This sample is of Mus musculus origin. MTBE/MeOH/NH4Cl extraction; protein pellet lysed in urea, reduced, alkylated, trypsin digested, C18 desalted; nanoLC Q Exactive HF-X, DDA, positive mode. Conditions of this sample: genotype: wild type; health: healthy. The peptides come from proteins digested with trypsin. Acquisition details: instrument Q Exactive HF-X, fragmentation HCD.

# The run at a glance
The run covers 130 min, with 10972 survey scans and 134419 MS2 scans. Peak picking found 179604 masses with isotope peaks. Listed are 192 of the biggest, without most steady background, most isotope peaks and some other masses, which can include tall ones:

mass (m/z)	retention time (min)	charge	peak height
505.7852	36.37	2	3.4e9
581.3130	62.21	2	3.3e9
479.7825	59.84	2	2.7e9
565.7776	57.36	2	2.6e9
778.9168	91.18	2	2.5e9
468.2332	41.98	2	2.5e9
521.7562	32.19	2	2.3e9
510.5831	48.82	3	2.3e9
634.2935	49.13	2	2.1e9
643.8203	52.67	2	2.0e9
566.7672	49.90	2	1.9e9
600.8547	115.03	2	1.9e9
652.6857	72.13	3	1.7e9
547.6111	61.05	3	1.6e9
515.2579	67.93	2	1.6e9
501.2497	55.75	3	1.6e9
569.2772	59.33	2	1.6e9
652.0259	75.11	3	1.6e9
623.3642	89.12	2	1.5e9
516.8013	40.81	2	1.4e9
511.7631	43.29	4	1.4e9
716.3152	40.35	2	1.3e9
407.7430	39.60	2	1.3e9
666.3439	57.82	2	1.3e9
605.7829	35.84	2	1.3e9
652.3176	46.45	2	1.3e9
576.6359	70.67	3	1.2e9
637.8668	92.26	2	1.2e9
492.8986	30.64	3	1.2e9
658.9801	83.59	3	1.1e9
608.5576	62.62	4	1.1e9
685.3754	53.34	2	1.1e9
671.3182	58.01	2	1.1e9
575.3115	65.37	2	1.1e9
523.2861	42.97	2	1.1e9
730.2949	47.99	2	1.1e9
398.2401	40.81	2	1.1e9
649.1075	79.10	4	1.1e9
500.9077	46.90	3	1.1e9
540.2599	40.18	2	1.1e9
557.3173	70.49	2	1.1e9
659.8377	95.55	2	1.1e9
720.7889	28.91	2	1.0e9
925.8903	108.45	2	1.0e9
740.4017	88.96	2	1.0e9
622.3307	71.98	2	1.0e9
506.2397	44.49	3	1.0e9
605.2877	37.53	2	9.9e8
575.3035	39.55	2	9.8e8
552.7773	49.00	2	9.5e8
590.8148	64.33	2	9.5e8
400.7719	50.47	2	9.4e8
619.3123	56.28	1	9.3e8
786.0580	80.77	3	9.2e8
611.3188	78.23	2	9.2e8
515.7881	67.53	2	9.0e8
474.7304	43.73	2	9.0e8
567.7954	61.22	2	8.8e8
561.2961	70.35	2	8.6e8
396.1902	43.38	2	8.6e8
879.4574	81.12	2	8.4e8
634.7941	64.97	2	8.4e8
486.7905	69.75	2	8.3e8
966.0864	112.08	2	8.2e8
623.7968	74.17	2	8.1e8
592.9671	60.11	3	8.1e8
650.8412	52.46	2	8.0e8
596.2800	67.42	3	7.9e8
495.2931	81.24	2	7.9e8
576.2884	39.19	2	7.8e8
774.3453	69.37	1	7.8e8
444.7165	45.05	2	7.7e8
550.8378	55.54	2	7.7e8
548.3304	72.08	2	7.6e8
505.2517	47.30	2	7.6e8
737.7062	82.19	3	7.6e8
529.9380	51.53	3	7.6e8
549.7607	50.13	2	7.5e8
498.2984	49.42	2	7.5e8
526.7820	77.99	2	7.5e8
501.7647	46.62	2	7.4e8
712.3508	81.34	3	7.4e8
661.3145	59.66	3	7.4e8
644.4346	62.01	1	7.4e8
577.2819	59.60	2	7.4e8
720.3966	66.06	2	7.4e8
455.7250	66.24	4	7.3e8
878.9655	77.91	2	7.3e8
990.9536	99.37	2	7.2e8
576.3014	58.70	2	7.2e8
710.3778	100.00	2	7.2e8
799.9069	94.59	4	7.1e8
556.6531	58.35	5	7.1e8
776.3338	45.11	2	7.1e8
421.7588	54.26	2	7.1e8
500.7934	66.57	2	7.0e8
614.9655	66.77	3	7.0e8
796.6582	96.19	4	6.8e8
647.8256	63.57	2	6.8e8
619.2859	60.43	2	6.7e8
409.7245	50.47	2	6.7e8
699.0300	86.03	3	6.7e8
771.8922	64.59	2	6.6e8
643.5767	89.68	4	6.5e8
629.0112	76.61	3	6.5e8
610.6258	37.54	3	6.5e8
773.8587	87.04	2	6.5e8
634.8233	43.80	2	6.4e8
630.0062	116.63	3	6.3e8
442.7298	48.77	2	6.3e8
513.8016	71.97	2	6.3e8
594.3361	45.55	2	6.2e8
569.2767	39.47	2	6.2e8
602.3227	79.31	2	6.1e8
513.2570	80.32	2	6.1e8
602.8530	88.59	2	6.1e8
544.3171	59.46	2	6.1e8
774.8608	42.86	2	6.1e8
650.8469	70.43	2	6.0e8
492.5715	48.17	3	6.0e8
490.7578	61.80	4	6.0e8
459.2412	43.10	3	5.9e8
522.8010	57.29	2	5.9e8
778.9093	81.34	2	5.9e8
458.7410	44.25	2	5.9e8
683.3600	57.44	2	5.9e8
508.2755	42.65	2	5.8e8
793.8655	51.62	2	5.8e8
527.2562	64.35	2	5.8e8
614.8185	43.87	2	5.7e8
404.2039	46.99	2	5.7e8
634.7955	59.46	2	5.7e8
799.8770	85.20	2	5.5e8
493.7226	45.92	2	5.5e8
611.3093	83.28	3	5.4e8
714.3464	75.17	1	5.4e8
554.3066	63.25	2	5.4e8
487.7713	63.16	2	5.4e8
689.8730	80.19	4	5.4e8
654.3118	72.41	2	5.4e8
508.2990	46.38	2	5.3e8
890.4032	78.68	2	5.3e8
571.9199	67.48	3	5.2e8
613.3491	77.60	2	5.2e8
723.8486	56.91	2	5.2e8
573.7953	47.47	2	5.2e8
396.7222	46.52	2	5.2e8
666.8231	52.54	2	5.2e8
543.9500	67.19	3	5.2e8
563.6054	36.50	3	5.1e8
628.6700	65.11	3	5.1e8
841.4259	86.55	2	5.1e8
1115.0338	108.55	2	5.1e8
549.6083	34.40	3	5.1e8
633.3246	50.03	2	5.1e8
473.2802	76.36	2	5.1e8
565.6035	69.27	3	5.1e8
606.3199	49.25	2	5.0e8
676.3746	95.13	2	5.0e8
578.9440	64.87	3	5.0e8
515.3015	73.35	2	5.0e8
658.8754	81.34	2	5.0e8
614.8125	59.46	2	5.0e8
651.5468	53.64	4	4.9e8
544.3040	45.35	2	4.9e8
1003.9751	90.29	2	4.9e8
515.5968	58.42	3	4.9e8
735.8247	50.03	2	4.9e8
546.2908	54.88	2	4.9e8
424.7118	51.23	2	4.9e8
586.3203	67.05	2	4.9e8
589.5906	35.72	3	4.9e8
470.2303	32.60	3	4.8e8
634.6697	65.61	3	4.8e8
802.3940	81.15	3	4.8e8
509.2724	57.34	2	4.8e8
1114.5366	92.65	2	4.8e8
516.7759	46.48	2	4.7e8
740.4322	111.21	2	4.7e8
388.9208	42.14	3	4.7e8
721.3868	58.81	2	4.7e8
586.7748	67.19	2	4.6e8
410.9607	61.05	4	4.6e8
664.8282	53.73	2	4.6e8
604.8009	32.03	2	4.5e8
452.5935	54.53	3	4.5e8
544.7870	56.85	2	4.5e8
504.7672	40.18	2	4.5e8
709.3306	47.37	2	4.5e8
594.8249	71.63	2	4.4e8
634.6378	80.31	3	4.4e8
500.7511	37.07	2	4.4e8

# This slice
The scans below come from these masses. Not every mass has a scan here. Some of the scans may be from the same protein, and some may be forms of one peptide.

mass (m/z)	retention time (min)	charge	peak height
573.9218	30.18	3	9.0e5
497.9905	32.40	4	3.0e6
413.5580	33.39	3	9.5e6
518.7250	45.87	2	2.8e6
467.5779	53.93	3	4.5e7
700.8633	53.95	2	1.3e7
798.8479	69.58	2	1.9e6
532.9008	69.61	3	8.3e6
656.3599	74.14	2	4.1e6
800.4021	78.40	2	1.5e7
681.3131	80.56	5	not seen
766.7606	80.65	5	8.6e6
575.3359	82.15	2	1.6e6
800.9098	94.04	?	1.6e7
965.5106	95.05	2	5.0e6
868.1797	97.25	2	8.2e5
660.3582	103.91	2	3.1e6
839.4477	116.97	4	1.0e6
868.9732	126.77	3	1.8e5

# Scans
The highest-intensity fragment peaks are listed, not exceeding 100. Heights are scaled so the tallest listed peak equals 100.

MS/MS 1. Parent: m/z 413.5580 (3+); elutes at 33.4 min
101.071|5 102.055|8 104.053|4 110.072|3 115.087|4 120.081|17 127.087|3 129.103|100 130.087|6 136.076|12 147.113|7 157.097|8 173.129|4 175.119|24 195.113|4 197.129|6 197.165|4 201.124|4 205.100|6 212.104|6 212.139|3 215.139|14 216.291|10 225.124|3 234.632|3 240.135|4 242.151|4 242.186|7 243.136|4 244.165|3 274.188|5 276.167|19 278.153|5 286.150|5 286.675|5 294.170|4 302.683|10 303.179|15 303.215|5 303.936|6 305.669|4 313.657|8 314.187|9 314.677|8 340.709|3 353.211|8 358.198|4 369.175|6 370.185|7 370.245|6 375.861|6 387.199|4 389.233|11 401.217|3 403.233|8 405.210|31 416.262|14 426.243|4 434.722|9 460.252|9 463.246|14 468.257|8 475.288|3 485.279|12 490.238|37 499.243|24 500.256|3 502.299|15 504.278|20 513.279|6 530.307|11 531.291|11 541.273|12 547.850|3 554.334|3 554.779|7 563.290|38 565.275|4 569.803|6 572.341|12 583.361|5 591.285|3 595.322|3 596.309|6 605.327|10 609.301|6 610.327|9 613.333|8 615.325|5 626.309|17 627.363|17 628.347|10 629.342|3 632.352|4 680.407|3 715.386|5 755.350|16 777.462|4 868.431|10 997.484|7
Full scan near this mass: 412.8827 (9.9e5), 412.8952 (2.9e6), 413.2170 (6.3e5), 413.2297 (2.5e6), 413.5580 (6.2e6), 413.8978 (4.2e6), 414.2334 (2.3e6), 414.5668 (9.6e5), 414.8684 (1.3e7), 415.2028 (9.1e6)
Assignments:
imm. E	102.055
imm. Y	136.076
y1	175.119
b2	242.186
y2	303.215
y4++	313.657
y5-H2O++	369.175
y8+++	375.861
y6++	434.722
y3	463.246
y7-H2O++	490.238
y7++	499.243
y8-NH3++	554.779
y8++	563.290
y4	626.309
y5	755.350
y6	868.431
y7	997.484
Peptide: LKELEYC[+57.0215]KR, probability 0.99
Probably co-isolated: KRAEFTVETR, charge 3, m/z 412.90; its peaks: y2 276.167, y3 405.210, y4 504.278, y5 605.327, b5 632.352

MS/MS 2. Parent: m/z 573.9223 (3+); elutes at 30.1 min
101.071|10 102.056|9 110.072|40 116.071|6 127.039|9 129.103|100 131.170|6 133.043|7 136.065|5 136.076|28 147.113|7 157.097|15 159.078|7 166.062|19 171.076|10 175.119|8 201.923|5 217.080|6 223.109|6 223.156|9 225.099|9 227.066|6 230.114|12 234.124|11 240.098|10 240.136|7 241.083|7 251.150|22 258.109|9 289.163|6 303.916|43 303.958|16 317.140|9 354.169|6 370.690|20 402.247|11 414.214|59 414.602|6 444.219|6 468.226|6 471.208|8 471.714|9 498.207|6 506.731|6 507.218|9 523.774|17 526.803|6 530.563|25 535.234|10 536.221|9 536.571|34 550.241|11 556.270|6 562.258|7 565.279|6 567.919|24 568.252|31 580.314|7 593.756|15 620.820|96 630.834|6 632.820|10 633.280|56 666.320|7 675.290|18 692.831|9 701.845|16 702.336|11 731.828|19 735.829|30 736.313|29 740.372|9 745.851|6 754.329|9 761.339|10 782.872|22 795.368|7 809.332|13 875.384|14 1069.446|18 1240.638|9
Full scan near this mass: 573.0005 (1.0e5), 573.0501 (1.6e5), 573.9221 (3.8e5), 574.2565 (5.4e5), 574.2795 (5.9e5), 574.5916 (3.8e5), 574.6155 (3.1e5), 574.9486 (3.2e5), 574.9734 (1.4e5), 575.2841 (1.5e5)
Assignments:
a1	101.071
imm. E	102.056
imm. H	110.072
imm. C(cam)	133.043
imm. Y	136.076
y1	175.119
y4++	225.099
a2	230.114
b2-H2O	240.098
b2-NH3	241.083
b2	258.109
y3	289.163
y6++	317.140
b3-NH3	354.169
b8-H2O++	471.208
y9-NH3++	498.207
y9++	506.731
b9-H2O++	535.234
y5	536.221
y10++	550.241
precursor-H2O+++	567.919
precursor-NH3+++	568.252
y11++	593.756
y6	633.280
y12++	675.290
y13++	731.828
b13-NH3++	736.313
y7	761.339
y8	875.384
Peptide: QEIYSSHNQPSC[+57.0215]GGR, probability 0.99

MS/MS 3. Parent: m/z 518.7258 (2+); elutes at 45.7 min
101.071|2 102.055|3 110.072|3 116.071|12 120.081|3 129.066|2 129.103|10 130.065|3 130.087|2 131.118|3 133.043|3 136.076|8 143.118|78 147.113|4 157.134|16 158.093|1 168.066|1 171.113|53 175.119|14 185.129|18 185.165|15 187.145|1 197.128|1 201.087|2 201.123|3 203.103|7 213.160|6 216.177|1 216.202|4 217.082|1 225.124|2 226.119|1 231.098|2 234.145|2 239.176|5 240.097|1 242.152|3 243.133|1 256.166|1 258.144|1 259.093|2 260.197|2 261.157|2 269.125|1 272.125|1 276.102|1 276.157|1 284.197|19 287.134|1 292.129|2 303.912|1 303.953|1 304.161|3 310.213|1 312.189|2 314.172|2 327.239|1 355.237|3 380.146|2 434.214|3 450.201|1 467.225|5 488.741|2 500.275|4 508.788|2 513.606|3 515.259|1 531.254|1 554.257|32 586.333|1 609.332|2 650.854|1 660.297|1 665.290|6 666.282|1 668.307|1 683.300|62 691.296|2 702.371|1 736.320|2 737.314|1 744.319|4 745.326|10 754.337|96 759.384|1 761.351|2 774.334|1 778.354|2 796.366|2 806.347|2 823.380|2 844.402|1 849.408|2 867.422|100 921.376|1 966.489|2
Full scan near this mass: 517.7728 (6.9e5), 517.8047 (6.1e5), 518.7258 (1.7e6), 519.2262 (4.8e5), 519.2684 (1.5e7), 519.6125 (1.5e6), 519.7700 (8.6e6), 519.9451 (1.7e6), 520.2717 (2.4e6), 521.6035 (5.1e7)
Assignments:
imm. E	102.055
y1	116.071
imm. C(cam)	133.043
a2	203.103
b2	231.098
y2	276.102
b5	660.297
b6-NH3	744.319
b6	761.351
y6	806.347
b7	921.376
Peptide: TEDKWTC[+57.0215]P, probability 0.90
Probably co-isolated: AVLAESYER, charge 2, m/z 519.27; its peaks: b2 171.113, y1 175.119, b3 284.197, y2 304.161, b4 355.237, y3 467.225, y4 554.257, y5 683.300, y6 754.337, y7 867.422, y8 966.489

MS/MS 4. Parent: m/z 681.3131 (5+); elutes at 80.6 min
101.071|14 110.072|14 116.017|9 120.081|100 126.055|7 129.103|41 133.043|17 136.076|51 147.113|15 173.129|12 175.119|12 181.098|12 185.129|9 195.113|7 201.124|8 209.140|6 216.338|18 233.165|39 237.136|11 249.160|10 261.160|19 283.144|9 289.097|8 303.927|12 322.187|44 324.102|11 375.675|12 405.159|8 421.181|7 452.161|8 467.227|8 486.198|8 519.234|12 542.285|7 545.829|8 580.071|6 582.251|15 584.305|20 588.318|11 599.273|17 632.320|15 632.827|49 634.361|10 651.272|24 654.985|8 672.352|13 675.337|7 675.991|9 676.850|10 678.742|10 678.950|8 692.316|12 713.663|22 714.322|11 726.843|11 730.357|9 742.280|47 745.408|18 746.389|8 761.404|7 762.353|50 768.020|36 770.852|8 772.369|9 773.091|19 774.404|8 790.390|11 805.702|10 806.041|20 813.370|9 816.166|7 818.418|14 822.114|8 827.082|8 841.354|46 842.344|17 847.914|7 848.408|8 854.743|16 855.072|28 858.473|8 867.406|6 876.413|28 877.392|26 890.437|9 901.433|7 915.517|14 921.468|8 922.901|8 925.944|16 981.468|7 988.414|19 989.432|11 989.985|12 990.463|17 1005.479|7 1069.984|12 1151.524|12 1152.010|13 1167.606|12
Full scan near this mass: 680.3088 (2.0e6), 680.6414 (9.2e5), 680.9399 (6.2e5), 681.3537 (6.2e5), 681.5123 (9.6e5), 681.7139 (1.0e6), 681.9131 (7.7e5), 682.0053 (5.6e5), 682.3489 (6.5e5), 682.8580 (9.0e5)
Assignments:
imm. Q	101.071
imm. H	110.072
imm. F	120.081
imm. C(cam)	133.043
imm. Y	136.076
internal VT-CO	173.129
y1	175.119
internal VT	201.124
a2	209.140
internal FI-CO	233.165
b2	237.136
internal FI	261.160
internal C[+57.0215]Q	289.097
y2	322.187
internal YC[+57.0215]	324.102
b7++	421.181
internal YC[+57.0215]Q	452.161
b4	467.227
b5	582.251
y17+++	713.663
b6	742.280
y6	762.353
y18+++	768.020
y12++	790.390
y19+++	805.702
y19+++ M+1	806.041
b7	841.354
y13++	847.914
y13++ M+1	848.408
y20+++	854.743
y20+++ M+1	855.072
y14-H2O++	867.406
y14++	876.413
y7	877.392
y15++	925.944
y16-NH3++	981.468
b8	988.414
b24+++	989.432
y16++	989.985
y8	1005.479
y17++	1069.984
y18++	1151.524
Peptide: HVTEDC[+57.0215]VFIYC[+57.0215]QVGDKPYWKDPNNDFR, probability 0.99

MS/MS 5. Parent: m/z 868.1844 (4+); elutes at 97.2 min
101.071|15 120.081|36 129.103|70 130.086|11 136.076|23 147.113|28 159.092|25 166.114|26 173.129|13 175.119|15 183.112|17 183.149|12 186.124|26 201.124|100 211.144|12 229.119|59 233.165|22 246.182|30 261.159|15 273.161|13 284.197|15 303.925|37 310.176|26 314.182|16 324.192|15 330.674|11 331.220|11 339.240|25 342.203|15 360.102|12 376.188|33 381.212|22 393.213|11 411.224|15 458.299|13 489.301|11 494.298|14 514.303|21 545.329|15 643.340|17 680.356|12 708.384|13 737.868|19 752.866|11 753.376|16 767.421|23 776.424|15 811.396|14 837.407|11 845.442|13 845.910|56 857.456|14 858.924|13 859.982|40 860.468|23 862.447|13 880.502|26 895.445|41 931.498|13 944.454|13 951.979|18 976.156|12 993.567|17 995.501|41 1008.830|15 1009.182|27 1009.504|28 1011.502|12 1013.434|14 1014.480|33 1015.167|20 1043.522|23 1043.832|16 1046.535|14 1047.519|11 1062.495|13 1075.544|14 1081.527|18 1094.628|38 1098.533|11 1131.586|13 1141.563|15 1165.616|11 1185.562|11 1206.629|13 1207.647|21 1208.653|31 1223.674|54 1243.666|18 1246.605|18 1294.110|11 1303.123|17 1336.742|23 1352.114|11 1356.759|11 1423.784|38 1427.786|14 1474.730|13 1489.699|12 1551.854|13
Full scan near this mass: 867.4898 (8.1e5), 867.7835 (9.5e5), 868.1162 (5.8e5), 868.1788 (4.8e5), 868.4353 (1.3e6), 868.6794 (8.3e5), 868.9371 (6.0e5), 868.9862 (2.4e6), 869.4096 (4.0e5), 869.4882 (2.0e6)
Assignments:
imm. Q	101.071
y1-H2O	129.103
y1-NH3	130.086
imm. Y	136.076
y1	147.113
imm. W	159.092
a2	201.124
b2	229.119
b3-H2O	324.192
internal PLK	339.240
b3	342.203
b4-H2O	411.224
y4	458.299
y5	545.329
y6	708.384
y13++	752.866
y14-NH3++	837.407
y14++	845.910
y15++	895.445
y24+++	944.454
y16++	951.979
y17++	995.501
y26+++	1014.480
y27+++	1043.522
y10	1165.616
y23-H3PO4++	1303.123
y23++	1352.114
Peptide: EVLSPLKPAS[+79.9663]SYQSLVWSDHSQELYSPTLK, probability 0.30 / EVLSPLKPASS[+79.9663]YQSLVWSDHSQELYSPTLK, probability 0.30 / EVLSPLKPASSY[+79.9663]QSLVWSDHSQELYSPTLK, probability 0.20 / EVLS[+79.9663]PLKPASSYQSLVWSDHSQELYSPTLK, probability 0.15
The site of the modification is ambiguous.

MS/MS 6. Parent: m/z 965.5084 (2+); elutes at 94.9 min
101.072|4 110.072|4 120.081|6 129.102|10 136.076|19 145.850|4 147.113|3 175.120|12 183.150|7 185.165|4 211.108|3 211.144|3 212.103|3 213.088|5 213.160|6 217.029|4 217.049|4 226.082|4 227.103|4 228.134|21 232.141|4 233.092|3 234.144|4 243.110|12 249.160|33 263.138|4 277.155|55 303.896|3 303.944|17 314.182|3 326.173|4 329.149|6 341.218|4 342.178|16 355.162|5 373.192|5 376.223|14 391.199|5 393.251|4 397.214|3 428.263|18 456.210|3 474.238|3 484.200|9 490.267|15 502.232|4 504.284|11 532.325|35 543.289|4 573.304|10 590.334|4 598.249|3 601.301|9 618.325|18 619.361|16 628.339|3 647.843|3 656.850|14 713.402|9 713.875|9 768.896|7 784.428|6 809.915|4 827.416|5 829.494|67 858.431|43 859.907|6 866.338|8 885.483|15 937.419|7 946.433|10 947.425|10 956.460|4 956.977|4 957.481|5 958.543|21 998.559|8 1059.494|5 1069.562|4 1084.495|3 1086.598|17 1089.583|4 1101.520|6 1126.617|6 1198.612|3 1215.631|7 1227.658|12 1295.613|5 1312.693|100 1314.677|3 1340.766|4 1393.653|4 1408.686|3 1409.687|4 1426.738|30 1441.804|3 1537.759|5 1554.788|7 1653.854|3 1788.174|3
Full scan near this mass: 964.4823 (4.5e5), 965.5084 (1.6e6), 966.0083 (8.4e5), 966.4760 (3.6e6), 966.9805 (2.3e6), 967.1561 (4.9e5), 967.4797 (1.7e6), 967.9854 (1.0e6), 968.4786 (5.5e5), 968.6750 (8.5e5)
Assignments:
imm. Q	101.072
imm. F	120.081
imm. Y	136.076
y1	175.120
internal PL-CO	183.150
internal IV-CO	185.165
internal PL	211.144
internal NP	212.103
internal IV	213.160
internal PE	227.103
internal VQ	228.134
internal QN	243.110
a2	249.160
b2	277.155
internal IVQ	341.218
internal VQN	342.178
internal PEQ	355.162
b3	376.223
b4	504.284
y4	532.325
a5	590.334
b5-NH3	601.301
b5	618.325
y5	619.361
y11-H2O++	647.843
y11++	656.850
y12++	713.875
y13-H2O++	768.896
y7	829.494
y8	958.543
y9-NH3	1069.562
b9-NH3	1084.495
y9	1086.598
b9	1101.520
y10-NH3	1198.612
y10	1215.631
y11	1312.693
y12	1426.738
y13-NH3	1537.759
y13	1554.788
y14	1653.854
Peptide: YIVQNPEQEPLSPFLR, probability 0.99
Probably co-isolated: AC[+57.0215]GDSTLTQITAGLDPVGR, charge 2, m/z 966.48; its peaks: y2 232.141, y4 428.263, y5 543.289, y8 784.428, y9 885.483, y10 998.559, y11 1126.617, y14 1441.804

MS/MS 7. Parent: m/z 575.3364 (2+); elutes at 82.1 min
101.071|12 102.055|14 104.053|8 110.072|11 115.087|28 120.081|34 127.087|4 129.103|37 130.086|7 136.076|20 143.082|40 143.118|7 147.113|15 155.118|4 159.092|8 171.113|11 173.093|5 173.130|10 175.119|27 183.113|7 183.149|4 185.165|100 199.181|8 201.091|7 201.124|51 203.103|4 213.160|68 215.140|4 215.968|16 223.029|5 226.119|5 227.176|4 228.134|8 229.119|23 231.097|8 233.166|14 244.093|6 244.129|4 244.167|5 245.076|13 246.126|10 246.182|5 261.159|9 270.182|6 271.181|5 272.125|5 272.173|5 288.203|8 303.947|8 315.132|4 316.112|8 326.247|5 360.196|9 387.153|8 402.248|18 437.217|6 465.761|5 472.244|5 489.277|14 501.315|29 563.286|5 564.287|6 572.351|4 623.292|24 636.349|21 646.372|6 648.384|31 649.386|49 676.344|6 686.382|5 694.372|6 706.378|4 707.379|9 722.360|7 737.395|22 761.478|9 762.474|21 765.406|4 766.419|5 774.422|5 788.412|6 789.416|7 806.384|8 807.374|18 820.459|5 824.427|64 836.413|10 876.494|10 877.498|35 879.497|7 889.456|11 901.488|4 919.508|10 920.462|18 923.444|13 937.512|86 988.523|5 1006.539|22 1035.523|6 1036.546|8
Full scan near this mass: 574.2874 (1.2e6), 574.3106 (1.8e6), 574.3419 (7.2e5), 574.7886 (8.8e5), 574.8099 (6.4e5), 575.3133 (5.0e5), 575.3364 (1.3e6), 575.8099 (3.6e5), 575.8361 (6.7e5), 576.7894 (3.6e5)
Assignments:
imm. F	120.081
y1	175.119
a2	185.165
b2	213.160
y2	288.203
b3	326.247
y6-H2O++	360.196
y3	402.248
y4	489.277
y5	636.349
y6	737.395
y7	824.427
y8-H2O	919.508
y8	937.512
Peptide: LVLSTFSNIR, probability 0.99
Probably co-isolated: GGLSNVWFDR, charge 2, m/z 575.79; its peaks: b3 228.134, y3 437.217, y4 623.292, y5 722.360, y7 923.444

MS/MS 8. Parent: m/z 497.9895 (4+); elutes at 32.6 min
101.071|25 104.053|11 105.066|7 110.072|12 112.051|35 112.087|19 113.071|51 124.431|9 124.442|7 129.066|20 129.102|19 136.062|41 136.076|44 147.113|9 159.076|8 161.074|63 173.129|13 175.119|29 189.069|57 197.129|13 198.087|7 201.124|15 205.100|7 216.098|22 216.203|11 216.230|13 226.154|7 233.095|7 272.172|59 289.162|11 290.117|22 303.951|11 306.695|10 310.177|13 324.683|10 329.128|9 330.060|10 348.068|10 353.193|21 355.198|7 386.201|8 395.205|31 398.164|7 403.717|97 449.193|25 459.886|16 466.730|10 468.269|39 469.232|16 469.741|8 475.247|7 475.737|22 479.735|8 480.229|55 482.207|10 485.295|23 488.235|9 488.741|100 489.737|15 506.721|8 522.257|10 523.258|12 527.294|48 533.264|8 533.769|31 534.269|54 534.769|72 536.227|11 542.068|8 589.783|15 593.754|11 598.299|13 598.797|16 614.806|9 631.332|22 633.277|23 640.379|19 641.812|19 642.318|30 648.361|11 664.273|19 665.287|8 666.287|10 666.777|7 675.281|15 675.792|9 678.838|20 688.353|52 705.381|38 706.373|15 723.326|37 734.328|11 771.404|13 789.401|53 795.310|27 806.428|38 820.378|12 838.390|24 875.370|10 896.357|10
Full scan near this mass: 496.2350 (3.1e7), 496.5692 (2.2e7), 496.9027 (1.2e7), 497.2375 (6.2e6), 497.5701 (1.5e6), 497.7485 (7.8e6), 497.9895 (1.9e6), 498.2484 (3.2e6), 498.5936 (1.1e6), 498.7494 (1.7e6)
Against scan 2, the neutral mass is about 269.18 Da heavier. Recurring here: that scan's y1, y3, y5, y6, y8, y9++, y11++ and y12++. Moved by the same mass: that scan's b2 to 527.294 (b4 here).
Assignments:
imm. Q	101.071
imm. H	110.072
imm. R-NH3	112.087
imm. Y	136.076
y1	175.119
y3	289.162
y4	449.193
y9++	506.721
b4	527.294
y5	536.227
y11++	593.754
b10++	614.806
y6	633.277
b5	640.379
y12-H2O++	666.287
y12-NH3++	666.777
y12++	675.281
b11++	678.838
y8	875.370
Peptide: LRQEIYSSHNQPSC[+57.0215]GGR, probability 0.99

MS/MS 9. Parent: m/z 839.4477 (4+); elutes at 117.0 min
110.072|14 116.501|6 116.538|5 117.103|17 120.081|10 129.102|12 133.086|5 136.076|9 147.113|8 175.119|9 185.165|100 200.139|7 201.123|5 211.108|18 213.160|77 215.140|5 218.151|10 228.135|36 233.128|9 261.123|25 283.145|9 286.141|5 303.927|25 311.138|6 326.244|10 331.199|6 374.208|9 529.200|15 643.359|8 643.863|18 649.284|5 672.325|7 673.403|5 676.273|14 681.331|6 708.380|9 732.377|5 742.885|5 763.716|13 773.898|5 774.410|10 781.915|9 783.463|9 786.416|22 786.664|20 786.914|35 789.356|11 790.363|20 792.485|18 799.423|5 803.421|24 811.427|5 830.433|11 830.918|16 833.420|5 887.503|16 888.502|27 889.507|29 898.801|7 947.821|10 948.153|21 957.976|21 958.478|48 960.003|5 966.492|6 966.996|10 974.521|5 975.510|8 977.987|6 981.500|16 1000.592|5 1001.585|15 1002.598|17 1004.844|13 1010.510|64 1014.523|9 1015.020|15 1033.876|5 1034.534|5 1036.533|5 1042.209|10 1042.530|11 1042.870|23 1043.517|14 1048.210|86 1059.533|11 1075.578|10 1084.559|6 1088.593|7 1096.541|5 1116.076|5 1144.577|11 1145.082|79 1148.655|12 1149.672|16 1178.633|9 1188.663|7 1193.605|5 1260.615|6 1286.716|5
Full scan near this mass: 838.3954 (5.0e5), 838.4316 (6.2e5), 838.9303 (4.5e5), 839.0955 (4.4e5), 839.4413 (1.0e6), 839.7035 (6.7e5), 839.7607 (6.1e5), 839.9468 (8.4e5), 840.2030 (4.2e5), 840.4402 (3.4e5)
Compared with scan 7, the neutral mass is about 2205.10 Da heavier. Shared peaks include scan 7's b2, b3 and y1.
Assignments:
imm. H	110.072
imm. F	120.081
y1	175.119
a2	185.165
y3-NH3++	200.139
b2	213.160
b3	326.244
y6	774.410
y7	887.503
y23+++	898.801
y24+++	947.821
y24+++ M+1	948.153
y8	974.521
y25+++	981.500
y26+++	1010.510
y27+++	1048.210
y9	1075.578
y10	1188.663
Peptide: LVLSTFSNIREELGHLQNDLTSLENDKIR, probability 0.90

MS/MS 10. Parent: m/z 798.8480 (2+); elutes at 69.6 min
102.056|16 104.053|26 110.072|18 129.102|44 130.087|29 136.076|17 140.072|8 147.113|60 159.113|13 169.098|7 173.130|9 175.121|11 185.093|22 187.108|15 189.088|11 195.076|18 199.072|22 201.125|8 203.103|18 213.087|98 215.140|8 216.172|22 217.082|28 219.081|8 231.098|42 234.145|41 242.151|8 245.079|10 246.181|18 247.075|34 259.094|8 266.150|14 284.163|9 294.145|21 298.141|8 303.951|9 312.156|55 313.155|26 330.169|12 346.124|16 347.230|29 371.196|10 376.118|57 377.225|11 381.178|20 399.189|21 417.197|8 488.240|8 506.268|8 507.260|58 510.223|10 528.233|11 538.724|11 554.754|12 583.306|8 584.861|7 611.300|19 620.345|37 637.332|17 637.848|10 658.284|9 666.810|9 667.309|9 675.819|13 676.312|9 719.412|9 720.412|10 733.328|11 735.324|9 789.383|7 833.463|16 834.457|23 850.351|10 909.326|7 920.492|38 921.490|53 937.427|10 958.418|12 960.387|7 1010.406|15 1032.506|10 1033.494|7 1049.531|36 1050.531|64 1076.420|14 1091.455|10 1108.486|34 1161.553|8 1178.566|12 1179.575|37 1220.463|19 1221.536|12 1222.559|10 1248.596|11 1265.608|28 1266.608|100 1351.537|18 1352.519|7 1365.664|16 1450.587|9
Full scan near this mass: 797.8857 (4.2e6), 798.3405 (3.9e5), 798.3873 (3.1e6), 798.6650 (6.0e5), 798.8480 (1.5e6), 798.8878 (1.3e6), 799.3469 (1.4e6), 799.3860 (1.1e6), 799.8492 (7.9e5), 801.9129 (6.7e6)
Assignments:
imm. E	102.056
imm. M	104.053
imm. H	110.072
y1-H2O	129.102
y1-NH3	130.087
imm. Y	136.076
y1	147.113
a2	219.081
y2	246.181
b2	247.075
b3	376.118
y3	377.225
y4	506.268
y9++	554.754
y10++	611.300
y11-H2O++	666.810
y11-NH3++	667.309
y11++	675.819
y12++	733.328
y7	937.427
b8	960.387
y9-NH3	1091.455
y9	1108.486
b10	1220.463
b11	1351.537
b12	1450.587
Peptide: MDEIGNHYMEMVK, probability 0.99
Probably co-isolated: ETVSEESNVLC[+57.0215]LSK, charge 2, m/z 797.89; its peaks: b2 231.098, y2 234.145, b3 330.169, y3 347.230, b4 417.197, y4 507.260, y5 620.345, y6 719.412, y7 833.463, y8 920.492, y9 1049.531, y11 1265.608

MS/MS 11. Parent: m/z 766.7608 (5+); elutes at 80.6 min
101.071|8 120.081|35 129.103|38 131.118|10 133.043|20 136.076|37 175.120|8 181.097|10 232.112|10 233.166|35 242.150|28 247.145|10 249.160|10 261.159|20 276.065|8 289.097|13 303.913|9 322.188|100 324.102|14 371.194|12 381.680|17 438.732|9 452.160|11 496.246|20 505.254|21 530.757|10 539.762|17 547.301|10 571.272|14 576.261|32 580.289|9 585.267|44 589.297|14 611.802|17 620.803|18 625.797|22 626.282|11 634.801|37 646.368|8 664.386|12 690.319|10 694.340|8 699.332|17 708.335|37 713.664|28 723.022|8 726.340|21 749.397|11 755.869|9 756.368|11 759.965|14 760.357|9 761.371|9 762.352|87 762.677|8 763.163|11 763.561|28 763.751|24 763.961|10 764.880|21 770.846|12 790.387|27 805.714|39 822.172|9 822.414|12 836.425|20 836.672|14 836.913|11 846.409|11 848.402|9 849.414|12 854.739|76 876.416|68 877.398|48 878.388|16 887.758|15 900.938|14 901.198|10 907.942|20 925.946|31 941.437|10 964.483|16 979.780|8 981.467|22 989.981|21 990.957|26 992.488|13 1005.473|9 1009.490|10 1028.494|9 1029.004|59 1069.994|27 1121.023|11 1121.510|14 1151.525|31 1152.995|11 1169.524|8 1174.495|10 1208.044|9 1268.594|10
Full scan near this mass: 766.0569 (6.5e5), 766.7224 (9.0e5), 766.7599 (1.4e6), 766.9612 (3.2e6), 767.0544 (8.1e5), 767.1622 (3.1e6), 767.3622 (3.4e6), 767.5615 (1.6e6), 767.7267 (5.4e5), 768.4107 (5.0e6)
Relative to scan 4, the neutral mass is about 427.24 Da heavier. The peaks in common include scan 4's y14++, y15++, y16++, y17++, y17+++, y18++, y19+++ and y20+++. Moved by the same mass, divided by the ion's charge: scan 4's b2 to 664.386 (b6 here), b5 to 1009.490 (b9 here), b6 to 1169.524 (b10 here), b7 to 1268.594 (b11 here), b7++ to 634.801 (b11++ here).
Assignments:
imm. Q	101.071
imm. F	120.081
imm. C(cam)	133.043
imm. Y	136.076
y1	175.120
internal FI-CO	233.166
internal VF	247.145
internal FI	261.159
internal DC[+57.0215]	276.065
internal C[+57.0215]Q	289.097
y2	322.188
internal YC[+57.0215]	324.102
y6++	381.680
b8-H2O++	438.732
internal YC[+57.0215]Q	452.160
b9-H2O++	496.246
b9++	505.254
b5-H2O	547.301
b10-H2O++	576.261
b10++	585.267
b11-H2O++	625.797
b11-NH3++	626.282
b11++	634.801
b6-H2O	646.368
b6	664.386
b12-H2O++	699.332
b12++	708.335
y17+++	713.664
y11++	726.340
b13-H2O++	755.869
b13-NH3++	756.368
y6	762.352
precursor-H2O^5	763.163
b13++	764.880
y12++	790.387
y19+++	805.714
b14++	846.409
y20+++	854.739
y14++	876.416
y21+++	887.758
y15++	925.946
y16++	989.981
y8	1005.473
b9	1009.490
y17++	1069.994
y18++	1151.525
b10	1169.524
b11	1268.594
Peptide: EGLKHVTEDC[+57.0215]VFIYC[+57.0215]QVGDKPYWKDPNNDFR, probability 0.99

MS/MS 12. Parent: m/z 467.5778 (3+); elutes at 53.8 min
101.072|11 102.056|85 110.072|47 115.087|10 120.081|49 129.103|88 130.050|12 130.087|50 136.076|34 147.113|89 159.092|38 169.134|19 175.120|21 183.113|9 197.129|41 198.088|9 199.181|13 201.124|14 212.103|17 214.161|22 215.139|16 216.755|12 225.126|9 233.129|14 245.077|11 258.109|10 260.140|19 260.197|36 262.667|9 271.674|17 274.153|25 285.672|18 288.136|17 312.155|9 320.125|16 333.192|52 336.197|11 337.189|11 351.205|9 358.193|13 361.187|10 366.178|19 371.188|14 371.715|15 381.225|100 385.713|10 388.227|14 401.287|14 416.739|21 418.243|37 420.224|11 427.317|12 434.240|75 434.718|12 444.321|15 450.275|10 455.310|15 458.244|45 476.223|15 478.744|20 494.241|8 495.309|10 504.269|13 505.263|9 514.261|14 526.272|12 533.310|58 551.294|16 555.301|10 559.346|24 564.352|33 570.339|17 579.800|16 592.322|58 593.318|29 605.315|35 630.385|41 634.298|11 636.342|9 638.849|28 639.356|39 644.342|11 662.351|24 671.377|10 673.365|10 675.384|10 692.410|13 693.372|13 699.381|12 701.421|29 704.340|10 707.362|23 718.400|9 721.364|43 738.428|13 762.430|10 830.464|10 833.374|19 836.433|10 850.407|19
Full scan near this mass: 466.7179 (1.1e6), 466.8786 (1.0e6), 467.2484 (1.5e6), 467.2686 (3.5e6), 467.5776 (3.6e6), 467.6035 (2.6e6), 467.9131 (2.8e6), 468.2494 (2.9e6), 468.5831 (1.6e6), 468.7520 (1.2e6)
Assignments:
a1	102.056
y1-H2O	129.103
y1-NH3	130.087
y1	147.113
imm. W	159.092
a2	215.139
b2-H2O	225.126
y2	333.192
b6-H2O++	361.187
b3-H2O	381.225
y3	434.240
y4	533.310
y9++	579.800
b5-H2O	592.322
y10++	636.342
y5-H2O	644.342
y5	662.351
b6-H2O	721.364
b7-H2O	850.407
Peptide: ELRPNEEVTWK, probability 0.99
Probably co-isolated: RKAVDEAADALLK, charge 3, m/z 467.27; its peaks: y2 260.197, y4 444.321, b4 455.310, y5 559.346, b5 570.339, y6 630.385, b6 699.381, y7 701.421, y8 830.464

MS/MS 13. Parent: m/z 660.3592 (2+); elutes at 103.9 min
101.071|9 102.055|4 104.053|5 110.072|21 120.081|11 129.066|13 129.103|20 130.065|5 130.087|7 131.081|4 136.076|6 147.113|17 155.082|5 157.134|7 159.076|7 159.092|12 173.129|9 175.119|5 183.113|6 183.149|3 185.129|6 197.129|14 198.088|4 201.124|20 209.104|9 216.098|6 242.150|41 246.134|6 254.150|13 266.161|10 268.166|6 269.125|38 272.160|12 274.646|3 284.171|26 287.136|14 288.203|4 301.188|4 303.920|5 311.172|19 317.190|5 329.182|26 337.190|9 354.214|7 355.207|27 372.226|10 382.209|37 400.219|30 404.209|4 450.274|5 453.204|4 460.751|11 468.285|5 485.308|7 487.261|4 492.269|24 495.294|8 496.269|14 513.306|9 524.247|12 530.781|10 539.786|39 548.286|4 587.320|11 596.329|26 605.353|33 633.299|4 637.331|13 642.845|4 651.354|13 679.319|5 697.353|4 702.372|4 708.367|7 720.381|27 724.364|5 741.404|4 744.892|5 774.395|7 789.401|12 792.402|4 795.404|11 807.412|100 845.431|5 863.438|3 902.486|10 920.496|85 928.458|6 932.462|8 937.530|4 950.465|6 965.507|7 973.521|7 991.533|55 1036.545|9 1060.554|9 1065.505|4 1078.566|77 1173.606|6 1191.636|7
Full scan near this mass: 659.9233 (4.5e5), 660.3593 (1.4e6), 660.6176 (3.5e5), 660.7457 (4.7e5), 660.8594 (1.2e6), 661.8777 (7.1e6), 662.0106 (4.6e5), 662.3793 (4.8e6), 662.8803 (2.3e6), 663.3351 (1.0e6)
Assignments:
a1	101.071
imm. E	102.055
imm. M	104.053
internal SA-CO	131.081
internal SA	159.076
internal IS-CO	173.129
y1	175.119
internal IS-H2O	183.113
internal IS	201.124
b2	242.150
internal ISA-H2O	254.150
internal ISA	272.160
a3	301.188
b3-H2O	311.172
b3	329.182
a4	372.226
b4-H2O	382.209
b4	400.219
y7++	460.751
y8-H2O++	487.261
y8++	496.269
y9-H2O++	530.781
y9++	539.786
y10-H2O++	587.320
y10++	596.329
precursor-H2O++	651.354
y7-H2O	902.486
y7	920.496
y8-H2O	973.521
y8	991.533
y9-H2O	1060.554
y9	1078.566
y10	1191.636
Peptide: QISAM[+15.9949]ELSLRR, probability 0.35 / anything else, probability 0.65

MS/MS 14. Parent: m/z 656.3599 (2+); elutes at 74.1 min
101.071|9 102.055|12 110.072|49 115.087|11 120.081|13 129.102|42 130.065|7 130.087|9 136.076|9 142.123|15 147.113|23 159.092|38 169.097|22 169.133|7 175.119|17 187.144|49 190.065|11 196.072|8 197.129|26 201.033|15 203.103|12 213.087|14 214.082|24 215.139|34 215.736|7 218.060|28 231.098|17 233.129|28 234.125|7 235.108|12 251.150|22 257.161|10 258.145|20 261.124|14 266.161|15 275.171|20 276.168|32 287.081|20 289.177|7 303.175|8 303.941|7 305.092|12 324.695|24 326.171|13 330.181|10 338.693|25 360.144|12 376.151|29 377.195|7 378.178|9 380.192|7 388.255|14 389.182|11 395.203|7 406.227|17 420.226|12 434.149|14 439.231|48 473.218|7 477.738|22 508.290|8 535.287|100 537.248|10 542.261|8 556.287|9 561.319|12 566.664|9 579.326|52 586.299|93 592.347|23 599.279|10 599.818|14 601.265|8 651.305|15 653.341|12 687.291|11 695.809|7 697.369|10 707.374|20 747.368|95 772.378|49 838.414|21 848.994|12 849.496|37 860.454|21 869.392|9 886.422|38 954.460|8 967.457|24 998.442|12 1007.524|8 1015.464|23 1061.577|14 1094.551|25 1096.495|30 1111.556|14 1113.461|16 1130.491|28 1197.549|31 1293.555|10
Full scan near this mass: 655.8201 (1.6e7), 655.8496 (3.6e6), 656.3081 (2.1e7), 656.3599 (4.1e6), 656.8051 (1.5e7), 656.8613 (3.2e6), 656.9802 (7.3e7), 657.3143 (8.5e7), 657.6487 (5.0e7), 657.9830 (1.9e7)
Assignments:
imm. E	102.055
imm. H	110.072
y1-H2O	129.102
y1-NH3	130.087
y1	147.113
b2	251.150
y2-H2O	258.145
b3	380.192
y10++	599.818
y9	1061.577
Peptide: LHELTSLLEEK, probability 0.35 / anything else, probability 0.65
Probably co-isolated: ITEEMDGFLQK, charge 2, m/z 655.82; its peaks: b2 215.139, y2 275.171, y3 388.255, y5 592.347, y6 707.374, y7 838.414, y8 967.457, y9 1096.495, y10 1197.549

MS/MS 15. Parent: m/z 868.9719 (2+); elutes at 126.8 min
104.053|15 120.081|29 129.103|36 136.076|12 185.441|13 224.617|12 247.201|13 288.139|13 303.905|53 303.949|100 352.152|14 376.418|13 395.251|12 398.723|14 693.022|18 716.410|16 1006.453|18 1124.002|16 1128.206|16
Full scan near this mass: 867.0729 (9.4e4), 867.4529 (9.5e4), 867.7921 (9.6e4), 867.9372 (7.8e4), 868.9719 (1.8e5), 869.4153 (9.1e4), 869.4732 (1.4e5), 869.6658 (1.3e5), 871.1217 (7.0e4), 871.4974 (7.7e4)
Assignments: none made
Peptide: no peptide assigned

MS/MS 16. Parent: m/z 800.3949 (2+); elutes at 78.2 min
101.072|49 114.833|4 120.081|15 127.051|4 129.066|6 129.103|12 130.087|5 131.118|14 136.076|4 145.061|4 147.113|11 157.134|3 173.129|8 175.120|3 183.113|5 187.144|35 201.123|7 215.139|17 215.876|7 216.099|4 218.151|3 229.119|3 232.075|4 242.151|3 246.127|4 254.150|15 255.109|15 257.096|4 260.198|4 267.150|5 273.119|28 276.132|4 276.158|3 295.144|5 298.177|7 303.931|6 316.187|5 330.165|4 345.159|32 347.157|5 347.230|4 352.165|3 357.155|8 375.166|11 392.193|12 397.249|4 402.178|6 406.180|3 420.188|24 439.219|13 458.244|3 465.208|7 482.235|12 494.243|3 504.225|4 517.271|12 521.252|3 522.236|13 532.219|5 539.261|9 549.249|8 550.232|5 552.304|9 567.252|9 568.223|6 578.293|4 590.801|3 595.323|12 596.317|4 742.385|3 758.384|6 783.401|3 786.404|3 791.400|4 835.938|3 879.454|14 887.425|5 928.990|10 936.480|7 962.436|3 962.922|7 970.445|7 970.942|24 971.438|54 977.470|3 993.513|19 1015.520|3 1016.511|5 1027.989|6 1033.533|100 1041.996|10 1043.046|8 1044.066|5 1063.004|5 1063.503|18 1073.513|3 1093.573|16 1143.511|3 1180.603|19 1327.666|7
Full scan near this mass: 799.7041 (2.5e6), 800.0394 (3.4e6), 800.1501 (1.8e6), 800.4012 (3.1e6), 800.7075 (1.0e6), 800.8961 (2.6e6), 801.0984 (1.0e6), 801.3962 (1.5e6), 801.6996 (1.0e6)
Assignments:
imm. Q	101.072
imm. F	120.081
b2-H2O	127.051
y1-H2O	129.103
y1-NH3	130.087
imm. Y	136.076
b2	145.061
y1	147.113
b3-H2O	255.109
b3	273.119
y2	276.158
a4	392.193
b4-H2O	402.178
b4	420.188
y3	439.219
internal PGNNV	482.235
y9++	517.271
a5	539.261
b5-H2O	549.249
b5-NH3	550.232
y4	552.304
b5	567.252
y10++	590.801
internal PGNNVI	595.323
y7	879.454
y8	936.480
y9-H2O	1015.520
y9-NH3	1016.511
y9	1033.533
y10	1180.603
y11	1327.666
Peptide: GSQFFPGNNVIYEK, probability 0.99

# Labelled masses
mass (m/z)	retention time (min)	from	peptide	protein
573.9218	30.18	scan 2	QEIYSSHNQPSC[+57.0215]GGR	Pof1b
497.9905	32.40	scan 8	LRQEIYSSHNQPSC[+57.0215]GGR	Pof1b
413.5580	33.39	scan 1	LKELEYC[+57.0215]KR	Pof1b
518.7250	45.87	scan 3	TEDKWTC[+57.0215]P	Pof1b
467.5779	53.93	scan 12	ELRPNEEVTWK	Ndufb1
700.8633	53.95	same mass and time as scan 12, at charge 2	ELRPNEEVTWK	Ndufb1
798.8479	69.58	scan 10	MDEIGNHYMEMVK	Pof1b
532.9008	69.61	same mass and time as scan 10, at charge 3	MDEIGNHYMEMVK	Pof1b
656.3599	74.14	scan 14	LHELTSLLEEK (only a guess)	Pof1b, if the peptide is right
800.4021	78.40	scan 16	GSQFFPGNNVIYEK	Pof1b
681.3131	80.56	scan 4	HVTEDC[+57.0215]VFIYC[+57.0215]QVGDKPYWKDPNNDFR	Txndc17
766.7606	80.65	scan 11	EGLKHVTEDC[+57.0215]VFIYC[+57.0215]QVGDKPYWKDPNNDFR	Txndc17
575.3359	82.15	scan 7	LVLSTFSNIR	Pof1b
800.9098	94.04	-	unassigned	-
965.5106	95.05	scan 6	YIVQNPEQEPLSPFLR	Pof1b
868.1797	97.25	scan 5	EVLSPLKPAS[+79.9663]SYQSLVWSDHSQELYSPTLK (site uncertain)	Pof1b
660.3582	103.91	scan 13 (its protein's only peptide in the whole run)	QISAM[+15.9949]ELSLRR (only a guess)	Kif27, if the peptide is right (rests on one peptide)
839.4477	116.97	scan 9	LVLSTFSNIREELGHLQNDLTSLENDKIR	Pof1b
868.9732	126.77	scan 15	unassigned	-

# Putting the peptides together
- Scans 1, 2, 3, 5, 6, 7, 8, 9, 10 and 16: 10 peptides of Protein POF1B (Pof1b, Q8K4L4). These scans cover residues 74-103, 140-169, 328-356, 417-425, 451-463, 525-541 and 580-587 of its 587 residues. Scan 14 may belong here too.
- Scans 4 and 11: 2 peptides of Thioredoxin domain-containing protein 17 (Txndc17, Q9CQM5). These scans cover residues 55-85 of its 123 residues.